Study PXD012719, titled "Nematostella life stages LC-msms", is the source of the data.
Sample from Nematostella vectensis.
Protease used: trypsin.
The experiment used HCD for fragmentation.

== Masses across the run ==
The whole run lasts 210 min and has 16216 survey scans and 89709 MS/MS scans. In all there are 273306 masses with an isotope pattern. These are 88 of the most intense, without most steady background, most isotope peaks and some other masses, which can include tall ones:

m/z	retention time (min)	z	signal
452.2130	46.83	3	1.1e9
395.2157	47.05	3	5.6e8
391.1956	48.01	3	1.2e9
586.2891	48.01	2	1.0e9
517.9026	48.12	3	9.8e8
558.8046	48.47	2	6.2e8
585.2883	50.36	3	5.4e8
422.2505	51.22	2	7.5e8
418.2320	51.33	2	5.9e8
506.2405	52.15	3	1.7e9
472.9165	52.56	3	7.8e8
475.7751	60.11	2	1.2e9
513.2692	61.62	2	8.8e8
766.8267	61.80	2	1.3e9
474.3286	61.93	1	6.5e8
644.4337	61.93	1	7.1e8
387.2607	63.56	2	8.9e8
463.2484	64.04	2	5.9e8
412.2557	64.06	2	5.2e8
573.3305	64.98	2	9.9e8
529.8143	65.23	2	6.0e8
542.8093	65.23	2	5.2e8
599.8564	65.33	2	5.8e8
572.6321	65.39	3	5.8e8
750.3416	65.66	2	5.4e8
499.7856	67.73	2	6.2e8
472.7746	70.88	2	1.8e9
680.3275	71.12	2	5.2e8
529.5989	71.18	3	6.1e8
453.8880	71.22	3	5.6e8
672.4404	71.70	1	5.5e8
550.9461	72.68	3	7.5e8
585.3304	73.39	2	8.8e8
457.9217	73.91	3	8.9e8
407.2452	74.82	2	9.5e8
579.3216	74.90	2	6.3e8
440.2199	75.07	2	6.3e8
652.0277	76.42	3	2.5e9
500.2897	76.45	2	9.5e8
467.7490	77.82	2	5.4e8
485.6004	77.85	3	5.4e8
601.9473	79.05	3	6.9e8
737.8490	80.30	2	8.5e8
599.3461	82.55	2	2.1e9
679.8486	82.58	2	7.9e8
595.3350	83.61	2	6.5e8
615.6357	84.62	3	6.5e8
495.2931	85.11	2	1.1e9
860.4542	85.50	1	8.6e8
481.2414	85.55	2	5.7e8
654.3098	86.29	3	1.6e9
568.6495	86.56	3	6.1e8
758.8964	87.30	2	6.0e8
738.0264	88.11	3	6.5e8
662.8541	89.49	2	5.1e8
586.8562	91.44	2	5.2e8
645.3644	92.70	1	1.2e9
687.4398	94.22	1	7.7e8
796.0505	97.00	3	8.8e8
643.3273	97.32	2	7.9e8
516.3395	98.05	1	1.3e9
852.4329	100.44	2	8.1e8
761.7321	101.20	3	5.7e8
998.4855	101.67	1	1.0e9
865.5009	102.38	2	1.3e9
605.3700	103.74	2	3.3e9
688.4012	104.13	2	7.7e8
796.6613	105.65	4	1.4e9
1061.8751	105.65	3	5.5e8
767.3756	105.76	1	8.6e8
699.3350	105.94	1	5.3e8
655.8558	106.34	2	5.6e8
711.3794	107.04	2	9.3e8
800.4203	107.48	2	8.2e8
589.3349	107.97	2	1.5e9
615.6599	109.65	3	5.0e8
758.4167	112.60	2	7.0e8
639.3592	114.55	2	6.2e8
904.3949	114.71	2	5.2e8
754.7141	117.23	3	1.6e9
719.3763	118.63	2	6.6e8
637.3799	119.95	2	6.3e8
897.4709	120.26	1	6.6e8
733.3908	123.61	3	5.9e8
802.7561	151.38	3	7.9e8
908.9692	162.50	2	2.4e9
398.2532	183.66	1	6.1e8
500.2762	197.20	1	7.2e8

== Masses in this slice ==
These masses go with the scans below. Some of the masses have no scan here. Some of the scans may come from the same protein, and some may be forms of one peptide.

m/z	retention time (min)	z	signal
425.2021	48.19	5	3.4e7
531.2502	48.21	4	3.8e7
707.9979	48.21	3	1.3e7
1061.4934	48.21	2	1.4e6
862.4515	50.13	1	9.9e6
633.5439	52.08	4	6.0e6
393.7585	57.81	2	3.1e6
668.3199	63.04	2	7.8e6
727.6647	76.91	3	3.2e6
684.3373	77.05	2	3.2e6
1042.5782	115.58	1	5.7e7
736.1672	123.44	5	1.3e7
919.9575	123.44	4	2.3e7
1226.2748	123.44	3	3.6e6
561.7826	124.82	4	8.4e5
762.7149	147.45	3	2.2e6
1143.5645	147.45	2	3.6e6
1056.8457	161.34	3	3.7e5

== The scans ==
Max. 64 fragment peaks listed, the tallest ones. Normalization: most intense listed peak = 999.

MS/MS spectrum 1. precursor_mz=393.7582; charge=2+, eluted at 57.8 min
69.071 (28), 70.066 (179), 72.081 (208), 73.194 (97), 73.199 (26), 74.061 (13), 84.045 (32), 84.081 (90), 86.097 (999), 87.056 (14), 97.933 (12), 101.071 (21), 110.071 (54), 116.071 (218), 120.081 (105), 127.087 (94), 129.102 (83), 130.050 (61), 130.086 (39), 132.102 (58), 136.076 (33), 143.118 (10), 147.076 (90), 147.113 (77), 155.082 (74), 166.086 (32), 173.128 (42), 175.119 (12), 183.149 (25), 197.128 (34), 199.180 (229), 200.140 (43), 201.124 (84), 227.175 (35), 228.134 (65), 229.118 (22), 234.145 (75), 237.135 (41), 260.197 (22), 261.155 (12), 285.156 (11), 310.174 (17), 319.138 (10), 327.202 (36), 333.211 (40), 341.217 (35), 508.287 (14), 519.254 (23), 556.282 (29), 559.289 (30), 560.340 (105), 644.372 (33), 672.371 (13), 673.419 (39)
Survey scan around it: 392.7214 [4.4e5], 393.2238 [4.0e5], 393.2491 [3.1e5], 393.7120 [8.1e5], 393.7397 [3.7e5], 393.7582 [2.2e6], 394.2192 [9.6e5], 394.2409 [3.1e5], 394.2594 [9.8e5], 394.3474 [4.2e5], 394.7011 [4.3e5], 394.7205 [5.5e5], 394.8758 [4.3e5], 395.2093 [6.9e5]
Best match: IINLVSK (70%); or IITPKSK (5%); or IIDGKLK (5%)
More than one peptide fits the precursor and some of the fragments.
Fragment matches (first sequence): 86.10 -> immonium L/I | 199.18 -> a2 | 72.08 -> immonium V | 560.34 -> y5 | 84.08 -> immonium K-NH3 | 129.10 -> y1-H2O | 147.11 -> y1 | 234.15 -> y2 | 228.13 -> int IN | 200.14 -> int IN-CO | 333.21 -> y3 | 130.09 -> y1-NH3 | 673.42 -> y6 | 327.20 -> int NLV | 341.22 -> b3 | 227.18 -> b2 | 87.06 -> immonium N

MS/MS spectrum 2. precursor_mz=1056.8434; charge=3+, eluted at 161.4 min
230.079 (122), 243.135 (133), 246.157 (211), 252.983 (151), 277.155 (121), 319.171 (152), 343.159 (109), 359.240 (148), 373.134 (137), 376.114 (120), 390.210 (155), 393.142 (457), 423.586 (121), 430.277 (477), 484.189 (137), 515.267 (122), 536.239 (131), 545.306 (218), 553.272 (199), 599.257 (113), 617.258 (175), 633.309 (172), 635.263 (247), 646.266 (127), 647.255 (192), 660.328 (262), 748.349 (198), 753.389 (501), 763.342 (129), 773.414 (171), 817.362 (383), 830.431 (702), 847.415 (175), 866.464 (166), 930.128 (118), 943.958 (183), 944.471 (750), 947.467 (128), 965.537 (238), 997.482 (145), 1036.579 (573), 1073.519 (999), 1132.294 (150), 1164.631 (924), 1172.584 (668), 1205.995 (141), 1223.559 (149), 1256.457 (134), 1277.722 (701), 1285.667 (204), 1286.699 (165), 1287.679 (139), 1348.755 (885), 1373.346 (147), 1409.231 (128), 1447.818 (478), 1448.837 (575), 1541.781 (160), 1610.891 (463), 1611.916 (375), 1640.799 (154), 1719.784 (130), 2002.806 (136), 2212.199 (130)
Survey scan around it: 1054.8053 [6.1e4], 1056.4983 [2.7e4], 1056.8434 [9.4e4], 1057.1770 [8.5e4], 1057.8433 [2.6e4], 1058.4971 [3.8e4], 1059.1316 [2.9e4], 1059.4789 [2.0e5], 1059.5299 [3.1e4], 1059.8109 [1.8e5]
Best match: YNDIELVMDQEIYQQLVENGIDDALAR as its M+1 isotope (90%); or YNDIELVMDQ[Deamidated]EIYQQLVENGIDDALAR (5%)
Either deamidation, or the instrument picked a heavier isotope.
Fragment matches (first sequence): 1073.52 -> y10 | 944.47 -> y9 | 830.43 -> y8 | 1172.58 -> y11 | 430.28 -> y4 | 393.14 -> b3 | 660.33 -> y6 | 635.26 -> b5 | 545.31 -> y5 | 246.16 -> y2 | 1285.67 -> y12 | 748.35 -> b6 | 617.26 -> b5-H2O | 847.42 -> b7 | 773.41 -> y7 | 1541.78 -> y14 | 359.24 -> y3 | 373.13 -> int DQE | 376.11 -> b3-NH3 | 343.16 -> int NDI

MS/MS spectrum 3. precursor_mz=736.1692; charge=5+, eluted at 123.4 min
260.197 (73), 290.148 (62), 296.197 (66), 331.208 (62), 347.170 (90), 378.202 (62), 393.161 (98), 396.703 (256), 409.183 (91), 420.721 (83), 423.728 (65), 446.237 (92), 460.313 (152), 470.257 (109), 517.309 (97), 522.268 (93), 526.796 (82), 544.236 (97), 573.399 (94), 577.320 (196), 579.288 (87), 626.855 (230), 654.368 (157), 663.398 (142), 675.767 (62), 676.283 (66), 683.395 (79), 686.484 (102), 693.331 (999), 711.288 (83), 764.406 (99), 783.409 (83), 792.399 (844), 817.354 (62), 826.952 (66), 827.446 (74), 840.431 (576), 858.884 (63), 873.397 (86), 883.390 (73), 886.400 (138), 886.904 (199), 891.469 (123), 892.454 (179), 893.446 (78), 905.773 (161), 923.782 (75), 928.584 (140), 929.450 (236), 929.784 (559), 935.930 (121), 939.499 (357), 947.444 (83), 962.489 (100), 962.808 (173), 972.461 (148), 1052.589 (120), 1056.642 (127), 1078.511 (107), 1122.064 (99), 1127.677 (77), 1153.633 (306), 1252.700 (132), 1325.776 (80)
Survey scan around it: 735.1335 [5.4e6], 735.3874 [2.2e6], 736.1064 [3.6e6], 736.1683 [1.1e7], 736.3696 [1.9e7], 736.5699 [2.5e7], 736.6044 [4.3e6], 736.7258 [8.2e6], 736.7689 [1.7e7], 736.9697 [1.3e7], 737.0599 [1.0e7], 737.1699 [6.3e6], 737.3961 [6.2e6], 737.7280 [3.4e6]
Best match: HVGDLGNVVAGDDGKAC[Carbamidomethyl]IDMTDALVTLVGEHSVVGR (99%)
Fragment matches: 693.33 -> b7 | 792.40 -> b8 | 840.43 -> y8 | 929.78 -> y27+++ M+1 | 939.50 -> y9 | 1153.63 -> y11 | 396.70 -> b8++ | 929.45 -> y27+++ | 626.86 -> y12++ | 577.32 -> y11++ | 905.77 -> y26+++ | 654.37 -> y6 | 1252.70 -> y12 | 891.47 -> b9 | 1052.59 -> y10 | 470.26 -> y9++ | 764.41 -> a8 | 1122.06 -> y21++ | 517.31 -> y5 | 522.27 -> b5 | 446.24 -> b9++ | 409.18 -> b4 | 347.17 -> b7++ | 579.29 -> b6 | 420.72 -> y8++ | 947.44 -> b19++ | 783.41 -> y7 | 526.80 -> y10++ | 683.40 -> y13++ | 827.45 -> y16++ M+1 | 826.95 -> y16++ | 290.15 -> b6++ | 331.21 -> y3
Probable co-eluting peptide: TIYTMASDPTAQNQILSLIK/3 at m/z 736.73, with 260.20 -> y2 | 378.20 -> b3 | 460.31 -> y4 | 573.40 -> y5 | 686.48 -> y6 | 883.39 -> b8 | 928.58 -> y8 | 1056.64 -> y9 | 1127.68 -> y10 | 1325.78 -> y12

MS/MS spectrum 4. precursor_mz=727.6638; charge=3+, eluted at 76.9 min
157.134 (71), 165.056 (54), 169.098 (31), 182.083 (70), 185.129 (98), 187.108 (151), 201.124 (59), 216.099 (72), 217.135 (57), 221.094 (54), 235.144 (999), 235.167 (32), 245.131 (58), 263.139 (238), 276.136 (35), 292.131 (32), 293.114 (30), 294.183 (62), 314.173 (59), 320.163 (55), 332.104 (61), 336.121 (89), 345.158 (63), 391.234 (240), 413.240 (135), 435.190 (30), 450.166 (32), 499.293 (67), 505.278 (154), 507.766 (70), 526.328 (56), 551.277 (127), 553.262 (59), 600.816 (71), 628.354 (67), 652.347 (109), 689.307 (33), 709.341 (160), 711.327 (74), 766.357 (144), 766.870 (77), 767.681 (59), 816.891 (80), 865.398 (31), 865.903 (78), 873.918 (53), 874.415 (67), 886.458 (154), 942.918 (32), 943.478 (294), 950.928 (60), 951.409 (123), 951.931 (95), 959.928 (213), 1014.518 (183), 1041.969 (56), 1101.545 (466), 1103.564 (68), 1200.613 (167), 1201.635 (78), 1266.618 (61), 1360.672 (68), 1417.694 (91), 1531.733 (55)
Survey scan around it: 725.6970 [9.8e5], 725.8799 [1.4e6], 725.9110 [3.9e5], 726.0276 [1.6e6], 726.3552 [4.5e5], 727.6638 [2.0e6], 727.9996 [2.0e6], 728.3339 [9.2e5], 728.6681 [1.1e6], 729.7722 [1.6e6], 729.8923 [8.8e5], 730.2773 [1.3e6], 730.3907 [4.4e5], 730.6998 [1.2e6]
Best match: VYGDNTNGC[Carbamidomethyl]VSAGPHFNPFK (99%)
Fragment matches: 235.14 -> a2 | 1101.55 -> y10 | 943.48 -> y8 | 391.23 -> y3 | 263.14 -> b2 | 959.93 -> y18++ | 1014.52 -> y9 | 1200.61 -> y11 | 709.34 -> y13++ | 505.28 -> y4 | 886.46 -> y7 | 187.11 -> int VS | 766.36 -> y14++ | 551.28 -> y10++ | 951.41 -> y18-NH3++ | 652.35 -> y5 | 1417.69 -> y13 | 336.12 -> int YGD | 816.89 -> y15++ | 216.10 -> int NT | 600.82 -> y11++ | 507.77 -> y9++ | 1360.67 -> y12 | 874.42 -> y16++ M+1 | 294.18 -> y2 | 332.10 -> int NGC[Carbamidomethyl] | 950.93 -> y18-H2O++ | 245.13 -> b2-H2O | 1531.73 -> y14 | 320.16 -> b3 | 221.09 -> int YG | 873.92 -> y16++ | 450.17 -> int YGDN | 169.10 -> int VS-H2O | 865.40 -> y16-NH3++ | 435.19 -> b4

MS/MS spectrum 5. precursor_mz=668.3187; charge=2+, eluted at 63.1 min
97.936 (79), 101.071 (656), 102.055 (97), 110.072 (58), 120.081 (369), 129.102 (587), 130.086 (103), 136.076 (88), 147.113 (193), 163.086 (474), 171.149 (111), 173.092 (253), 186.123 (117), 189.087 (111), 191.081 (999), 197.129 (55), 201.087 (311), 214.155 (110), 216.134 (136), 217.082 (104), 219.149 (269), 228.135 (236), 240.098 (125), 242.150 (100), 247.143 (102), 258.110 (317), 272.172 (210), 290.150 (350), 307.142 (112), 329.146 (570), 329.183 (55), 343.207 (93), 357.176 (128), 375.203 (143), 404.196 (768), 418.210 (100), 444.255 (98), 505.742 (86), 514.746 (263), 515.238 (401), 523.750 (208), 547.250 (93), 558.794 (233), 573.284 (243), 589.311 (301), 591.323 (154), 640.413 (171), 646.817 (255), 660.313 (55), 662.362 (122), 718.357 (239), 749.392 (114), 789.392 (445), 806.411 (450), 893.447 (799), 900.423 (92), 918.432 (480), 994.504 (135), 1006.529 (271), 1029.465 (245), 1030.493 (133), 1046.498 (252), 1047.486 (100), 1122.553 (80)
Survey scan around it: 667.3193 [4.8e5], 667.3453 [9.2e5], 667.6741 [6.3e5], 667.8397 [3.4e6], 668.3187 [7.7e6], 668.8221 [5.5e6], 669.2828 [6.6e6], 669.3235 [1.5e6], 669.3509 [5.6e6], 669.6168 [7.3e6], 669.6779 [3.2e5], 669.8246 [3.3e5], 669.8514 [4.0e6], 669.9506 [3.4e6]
Best match: [Carbamyl]-FVQEAEGKPC[Carbamidomethyl]K (85%)
Fragment matches: 191.08 -> b1 | 404.20 -> y3 | 101.07 -> immonium Q | 129.10 -> y1-H2O | 329.15 -> int QEA | 918.43 -> y8 | 163.09 -> a1 | 789.39 -> y7 | 515.24 -> y9-NH3++ | 120.08 -> immonium F | 290.15 -> b2 | 258.11 -> int QE | 201.09 -> int EA | 589.31 -> y5 | 514.75 -> y9-H2O++ | 173.09 -> int EA-CO | 1046.50 -> y9 | 1029.47 -> y9-NH3 | 573.28 -> y10++ | 718.36 -> y6 | 228.14 -> int VQ | 523.75 -> y9++ | 147.11 -> y1 | 357.18 -> int VQE | 240.10 -> int QE-H2O | 186.12 -> int GK | 307.14 -> y2 | 130.09 -> y1-NH3 | 418.21 -> b3 | 102.06 -> immonium E | 547.25 -> b4 | 900.42 -> y8-H2O

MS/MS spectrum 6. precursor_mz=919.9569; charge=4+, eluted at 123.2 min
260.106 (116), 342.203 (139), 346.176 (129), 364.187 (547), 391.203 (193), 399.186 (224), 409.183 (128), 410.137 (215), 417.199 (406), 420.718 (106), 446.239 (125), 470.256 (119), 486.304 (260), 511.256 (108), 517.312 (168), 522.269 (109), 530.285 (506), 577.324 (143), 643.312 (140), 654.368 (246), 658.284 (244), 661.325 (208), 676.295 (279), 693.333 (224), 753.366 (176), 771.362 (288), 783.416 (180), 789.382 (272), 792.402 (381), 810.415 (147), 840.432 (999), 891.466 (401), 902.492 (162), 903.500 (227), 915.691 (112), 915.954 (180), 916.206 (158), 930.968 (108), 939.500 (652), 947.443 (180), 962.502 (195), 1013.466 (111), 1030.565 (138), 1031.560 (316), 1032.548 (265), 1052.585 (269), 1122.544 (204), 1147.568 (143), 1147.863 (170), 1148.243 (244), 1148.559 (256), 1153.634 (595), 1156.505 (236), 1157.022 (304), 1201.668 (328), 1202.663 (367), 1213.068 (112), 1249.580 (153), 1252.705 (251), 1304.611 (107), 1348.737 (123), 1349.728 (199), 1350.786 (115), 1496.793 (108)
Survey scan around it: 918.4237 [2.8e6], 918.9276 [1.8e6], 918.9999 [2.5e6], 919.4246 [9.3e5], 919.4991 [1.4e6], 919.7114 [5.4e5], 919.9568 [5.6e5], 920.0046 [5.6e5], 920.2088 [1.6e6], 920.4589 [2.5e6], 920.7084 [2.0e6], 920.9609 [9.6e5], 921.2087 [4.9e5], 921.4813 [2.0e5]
The same neutral mass as scan 3, in a different charge state and at about the same time. Shared peaks include scan 3's y8, y8++, y9, y9++, y10, y11, y11++ and y12.
Best match: HVGDLGNVVAGDDGKAC[Carbamidomethyl]IDMTDALVTLVGEHSVVGR (99%)
Fragment matches: 840.43 -> y8 | 939.50 -> y9 | 1153.63 -> y11 | 891.47 -> b9 | 792.40 -> b8 | 1052.59 -> y10 | 1252.71 -> y12 | 654.37 -> y6 | 1156.51 -> b23++ | 693.33 -> b7 | 962.50 -> b10 | 783.42 -> y7 | 947.44 -> b19++ | 753.37 -> b16++ | 517.31 -> y5 | 1249.58 -> b13 | 1147.57 -> y34+++ | 577.32 -> y11++ | 409.18 -> b4 | 446.24 -> b9++ | 470.26 -> y9++ | 915.69 -> prec-NH3++++ | 1213.07 -> b24++ | 522.27 -> b5 | 1304.61 -> b26-NH3++ | 420.72 -> y8++

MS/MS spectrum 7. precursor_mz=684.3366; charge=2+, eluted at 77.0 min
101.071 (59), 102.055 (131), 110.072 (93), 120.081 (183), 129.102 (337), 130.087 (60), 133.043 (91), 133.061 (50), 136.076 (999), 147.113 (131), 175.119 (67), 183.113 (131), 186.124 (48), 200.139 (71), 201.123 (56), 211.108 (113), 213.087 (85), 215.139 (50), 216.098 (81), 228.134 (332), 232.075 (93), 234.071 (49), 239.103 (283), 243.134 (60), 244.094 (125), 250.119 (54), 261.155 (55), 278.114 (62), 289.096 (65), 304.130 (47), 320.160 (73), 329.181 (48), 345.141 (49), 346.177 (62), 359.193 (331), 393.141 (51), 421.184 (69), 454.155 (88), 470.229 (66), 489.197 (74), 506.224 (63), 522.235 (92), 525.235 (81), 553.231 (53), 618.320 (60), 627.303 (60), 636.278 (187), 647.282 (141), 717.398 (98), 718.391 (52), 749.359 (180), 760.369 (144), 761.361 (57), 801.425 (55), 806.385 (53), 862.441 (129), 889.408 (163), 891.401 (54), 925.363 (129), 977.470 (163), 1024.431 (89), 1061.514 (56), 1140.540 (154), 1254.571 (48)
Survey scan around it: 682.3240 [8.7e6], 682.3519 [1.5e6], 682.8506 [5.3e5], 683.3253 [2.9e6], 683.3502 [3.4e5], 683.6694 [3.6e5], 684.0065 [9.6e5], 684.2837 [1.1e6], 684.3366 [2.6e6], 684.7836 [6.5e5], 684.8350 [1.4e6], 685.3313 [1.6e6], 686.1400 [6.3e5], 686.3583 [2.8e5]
Best match: INYDLLNTC[Carbamidomethyl]NK (99%)
Fragment matches: 136.08 -> immonium Y | 129.10 -> y1-H2O | 228.13 -> b2 | 636.28 -> y5 | 749.36 -> y6 | 977.47 -> y8 | 1140.54 -> y9 | 147.11 -> y1 | 862.44 -> y7 | 211.11 -> b2-NH3 | 522.24 -> y4 | 133.04 -> immonium C(cam) | 489.20 -> b4-NH3 | 200.14 -> a2 | 421.18 -> y3 | 506.22 -> b4 | 130.09 -> y1-NH3 | 261.16 -> y2 | 393.14 -> int NYD | 329.18 -> int LNT | 1254.57 -> y10

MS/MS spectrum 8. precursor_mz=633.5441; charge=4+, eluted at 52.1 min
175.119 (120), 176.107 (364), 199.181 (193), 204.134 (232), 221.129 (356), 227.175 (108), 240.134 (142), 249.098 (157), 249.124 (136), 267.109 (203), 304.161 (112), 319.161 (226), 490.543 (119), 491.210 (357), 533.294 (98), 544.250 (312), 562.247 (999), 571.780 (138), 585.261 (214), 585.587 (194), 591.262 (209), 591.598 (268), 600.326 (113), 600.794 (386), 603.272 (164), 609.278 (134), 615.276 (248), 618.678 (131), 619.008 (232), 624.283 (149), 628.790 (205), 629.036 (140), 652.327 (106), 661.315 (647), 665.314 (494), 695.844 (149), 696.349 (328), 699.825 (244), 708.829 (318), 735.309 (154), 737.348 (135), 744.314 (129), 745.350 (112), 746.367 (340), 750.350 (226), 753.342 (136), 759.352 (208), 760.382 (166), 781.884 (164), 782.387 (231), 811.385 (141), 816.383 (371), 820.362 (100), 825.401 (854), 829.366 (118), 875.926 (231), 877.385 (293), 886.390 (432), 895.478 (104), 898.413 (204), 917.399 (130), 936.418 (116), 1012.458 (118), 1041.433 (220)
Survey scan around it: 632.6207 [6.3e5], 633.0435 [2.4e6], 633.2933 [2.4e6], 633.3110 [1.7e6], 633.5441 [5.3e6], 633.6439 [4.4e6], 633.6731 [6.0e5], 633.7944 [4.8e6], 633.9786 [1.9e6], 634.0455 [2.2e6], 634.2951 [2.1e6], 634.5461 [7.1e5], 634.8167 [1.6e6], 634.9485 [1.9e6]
Best match: EHGGPSDENRHVGDLGNVVAGDDGK (90%)
Fragment matches: 562.25 -> y6 | 661.32 -> y7 | 886.39 -> b17++ | 491.21 -> y5 | 877.39 -> b17-H2O++ | 591.60 -> b17+++ M+1 | 204.13 -> y2 | 319.16 -> y3 | 591.26 -> b17+++ | 267.11 -> b2 | 760.38 -> y8 | 249.10 -> b2-H2O | 735.31 -> b14-H2O++ | 624.28 -> b18+++ | 629.04 -> prec-H2O++++ | 744.31 -> b14++ | 1012.46 -> b20-NH3++ | 829.37 -> b16++ | 820.36 -> b16-H2O++

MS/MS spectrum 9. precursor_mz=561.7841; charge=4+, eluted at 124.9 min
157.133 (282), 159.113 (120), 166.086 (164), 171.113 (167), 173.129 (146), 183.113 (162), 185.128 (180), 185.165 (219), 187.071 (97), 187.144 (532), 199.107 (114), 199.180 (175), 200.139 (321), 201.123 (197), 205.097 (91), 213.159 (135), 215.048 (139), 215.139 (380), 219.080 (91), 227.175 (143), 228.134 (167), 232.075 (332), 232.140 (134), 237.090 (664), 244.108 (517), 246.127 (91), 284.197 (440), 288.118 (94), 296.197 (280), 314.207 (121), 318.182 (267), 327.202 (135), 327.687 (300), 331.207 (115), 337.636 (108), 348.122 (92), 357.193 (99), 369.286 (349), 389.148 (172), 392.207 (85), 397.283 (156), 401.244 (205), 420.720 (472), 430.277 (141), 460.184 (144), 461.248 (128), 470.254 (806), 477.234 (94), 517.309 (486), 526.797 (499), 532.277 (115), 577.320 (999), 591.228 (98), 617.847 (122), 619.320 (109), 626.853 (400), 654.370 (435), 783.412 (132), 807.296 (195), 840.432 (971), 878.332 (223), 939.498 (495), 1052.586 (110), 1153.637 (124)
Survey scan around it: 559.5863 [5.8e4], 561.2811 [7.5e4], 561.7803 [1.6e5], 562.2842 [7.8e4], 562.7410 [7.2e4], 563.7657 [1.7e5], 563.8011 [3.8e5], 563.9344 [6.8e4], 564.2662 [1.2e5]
Best match: AC[Carbamidomethyl]IDMTDALVTLVGEHSVVGR as its M+1 isotope (99%)
Fragment matches: 577.32 -> y11++ | 840.43 -> y8 | 470.25 -> y9++ | 187.14 -> int TL-CO | 526.80 -> y10++ | 939.50 -> y9 | 517.31 -> y5 | 420.72 -> y8++ | 284.20 -> int ALV | 654.37 -> y6 | 626.85 -> y12++ | 215.14 -> int TL | 232.08 -> b2 | 327.69 -> y6++ | 157.13 -> int AL-CO | 296.20 -> int LVT-H2O | 878.33 -> b8 | 185.17 -> int LV-CO | 201.12 -> int VT | 807.30 -> b7 | 185.13 -> int AL | 389.15 -> int C[Carbamidomethyl]ID | 183.11 -> int VT-H2O | 173.13 -> int VT-CO | 460.18 -> b4 | 430.28 -> y4 | 213.16 -> int LV | 232.14 -> y2 | 783.41 -> y7 | 461.25 -> y9-H2O++ | 1153.64 -> y11 | 617.85 -> y12-H2O++ | 314.21 -> int LVT | 331.21 -> y3 | 1052.59 -> y10 | 591.23 -> b5 | 187.07 -> int DA | 288.12 -> int TDA | 348.12 -> int DMT | 392.21 -> y7++

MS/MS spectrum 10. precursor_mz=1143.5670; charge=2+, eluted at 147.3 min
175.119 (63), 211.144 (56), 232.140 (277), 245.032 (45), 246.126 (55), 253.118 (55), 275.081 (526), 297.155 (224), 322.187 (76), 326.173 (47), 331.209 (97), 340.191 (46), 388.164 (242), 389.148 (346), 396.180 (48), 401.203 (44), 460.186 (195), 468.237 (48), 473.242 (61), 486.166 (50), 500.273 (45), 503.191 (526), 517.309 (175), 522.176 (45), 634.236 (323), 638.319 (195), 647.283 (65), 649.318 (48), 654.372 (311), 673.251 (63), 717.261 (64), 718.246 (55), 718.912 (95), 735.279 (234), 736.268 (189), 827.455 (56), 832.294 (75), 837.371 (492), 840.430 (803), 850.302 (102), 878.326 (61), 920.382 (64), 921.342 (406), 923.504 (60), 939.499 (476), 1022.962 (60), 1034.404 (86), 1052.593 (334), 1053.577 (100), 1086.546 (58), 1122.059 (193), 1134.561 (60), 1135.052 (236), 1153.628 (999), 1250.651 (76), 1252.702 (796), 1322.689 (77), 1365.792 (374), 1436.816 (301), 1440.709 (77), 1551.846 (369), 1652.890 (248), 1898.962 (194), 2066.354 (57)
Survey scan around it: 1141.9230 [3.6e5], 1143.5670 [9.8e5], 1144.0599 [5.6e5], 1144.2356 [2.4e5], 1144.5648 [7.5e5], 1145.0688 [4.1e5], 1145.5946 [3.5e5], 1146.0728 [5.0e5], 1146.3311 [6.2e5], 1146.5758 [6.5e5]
Compared with scan 6, the neutral mass is about 1390.68 Da lighter. Shared peaks include scan 6's y5, y6, y8, y9, y10, y11 and y12.
Best match: [Carbamyl]-AC[Carbamidomethyl]IDMTDALVTLVGEHSVVGR (90%)
Fragment matches: 1153.63 -> y11 | 840.43 -> y8 | 1252.70 -> y12 | 275.08 -> b2 | 503.19 -> b4 | 939.50 -> y9 | 921.34 -> b8 | 1365.79 -> y13 | 1551.85 -> y15 | 389.15 -> int C[Carbamidomethyl]ID | 1052.59 -> y10 | 634.24 -> b5 | 654.37 -> y6 | 1436.82 -> y14 | 232.14 -> y2 | 1652.89 -> y16 | 388.16 -> b3 | 1135.05 -> prec-NH3++ | 735.28 -> b6 | 1898.96 -> y18 | 517.31 -> y5 | 850.30 -> b7 | 331.21 -> y3 | 718.91 -> y14++ | 832.29 -> b7-H2O | 175.12 -> y1 | 1134.56 -> prec-H2O++ | 1086.55 -> y20++ | 401.20 -> int TDAL

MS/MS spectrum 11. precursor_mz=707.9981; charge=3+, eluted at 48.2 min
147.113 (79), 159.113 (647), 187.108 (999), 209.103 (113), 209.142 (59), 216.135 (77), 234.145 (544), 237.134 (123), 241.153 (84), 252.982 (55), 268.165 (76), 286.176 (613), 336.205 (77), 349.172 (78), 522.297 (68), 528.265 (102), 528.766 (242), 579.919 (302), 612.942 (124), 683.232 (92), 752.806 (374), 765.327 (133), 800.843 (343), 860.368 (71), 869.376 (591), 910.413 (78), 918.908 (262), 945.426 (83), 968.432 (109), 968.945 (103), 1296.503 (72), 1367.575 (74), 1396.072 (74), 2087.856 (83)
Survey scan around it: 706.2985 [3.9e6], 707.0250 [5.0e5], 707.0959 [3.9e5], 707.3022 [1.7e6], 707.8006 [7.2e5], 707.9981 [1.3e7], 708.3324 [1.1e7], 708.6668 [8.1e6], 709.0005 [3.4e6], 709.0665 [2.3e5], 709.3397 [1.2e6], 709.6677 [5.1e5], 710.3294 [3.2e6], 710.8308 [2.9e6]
Best match: SVVVHADEDDLGRGGHEDSK (90%)
Fragment matches: 187.11 -> b2 | 159.11 -> a2 | 286.18 -> b3 | 869.38 -> y16++ | 234.15 -> y2 | 800.84 -> y15++ | 918.91 -> y17++ | 765.33 -> y14++ | 612.94 -> y17+++ | 237.13 -> int VH | 209.10 -> int HA | 968.43 -> y18++ | 528.27 -> y10++ | 147.11 -> y1 | 349.17 -> y3 | 216.14 -> y2-H2O | 336.21 -> int VVH | 268.17 -> b3-H2O | 860.37 -> y16-H2O++ | 522.30 -> b5 | 209.14 -> int VH-CO

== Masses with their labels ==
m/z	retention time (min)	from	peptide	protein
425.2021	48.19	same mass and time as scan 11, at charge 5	SVVVHADEDDLGRGGHEDSK	Superoxide dismutase [Cu-Zn] (A7S2P2)
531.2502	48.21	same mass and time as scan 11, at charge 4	SVVVHADEDDLGRGGHEDSK	Superoxide dismutase [Cu-Zn] (A7S2P2)
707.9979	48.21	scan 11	SVVVHADEDDLGRGGHEDSK	Superoxide dismutase [Cu-Zn] (A7S2P2)
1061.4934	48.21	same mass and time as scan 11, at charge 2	SVVVHADEDDLGRGGHEDSK	Superoxide dismutase [Cu-Zn] (A7S2P2)
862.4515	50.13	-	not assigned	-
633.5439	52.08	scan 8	EHGGPSDENRHVGDLGNVVAGDDGK	Superoxide dismutase [Cu-Zn] (A7S2P2)
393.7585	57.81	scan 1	IINLVSK (uncertain)	Sm domain-containing protein (A7RHB0), if the peptide is right
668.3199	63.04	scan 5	[Carbamyl]-FVQEAEGKPC[Carbamidomethyl]K	Superoxide dismutase [Cu-Zn] (A7S2P2)
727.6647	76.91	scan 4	VYGDNTNGC[Carbamidomethyl]VSAGPHFNPFK	Superoxide dismutase [Cu-Zn] (A7S2P2)
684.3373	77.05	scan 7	INYDLLNTC[Carbamidomethyl]NK	Glutamate--cysteine ligase (A7RQE0)
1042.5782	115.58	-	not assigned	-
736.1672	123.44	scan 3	HVGDLGNVVAGDDGKAC[Carbamidomethyl]IDMTDALVTLVGEHSVVGR	Superoxide dismutase [Cu-Zn] (A7S2P2)
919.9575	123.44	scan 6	HVGDLGNVVAGDDGKAC[Carbamidomethyl]IDMTDALVTLVGEHSVVGR	Superoxide dismutase [Cu-Zn] (A7S2P2)
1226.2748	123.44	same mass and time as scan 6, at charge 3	HVGDLGNVVAGDDGKAC[Carbamidomethyl]IDMTDALVTLVGEHSVVGR	Superoxide dismutase [Cu-Zn] (A7S2P2)
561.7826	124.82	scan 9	AC[Carbamidomethyl]IDMTDALVTLVGEHSVVGR as its M+1 isotope	Superoxide dismutase [Cu-Zn] (A7S2P2)
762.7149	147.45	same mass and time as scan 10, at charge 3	[Carbamyl]-AC[Carbamidomethyl]IDMTDALVTLVGEHSVVGR	Superoxide dismutase [Cu-Zn] (A7S2P2)
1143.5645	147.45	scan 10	[Carbamyl]-AC[Carbamidomethyl]IDMTDALVTLVGEHSVVGR	Superoxide dismutase [Cu-Zn] (A7S2P2)
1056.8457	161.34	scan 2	YNDIELVMDQEIYQQLVENGIDDALAR as its M+1 isotope	Glutamate--cysteine ligase (A7RQE0)

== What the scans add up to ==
- Scans 2 and 7: 2 peptides of Glutamate--cysteine ligase (NEMVEDRAFT_v1g180776, A7RQE0). These scans cover residues 345-371 and 604-614 of its 639 residues.
- Scans 3, 4, 5, 6, 8, 9, 10 and 11: 6 peptides of Superoxide dismutase [Cu-Zn] (NEMVEDRAFT_v1g165732, A7S2P2). These scans cover residues 21-31, 50-69 and 71-136 of its 156 residues.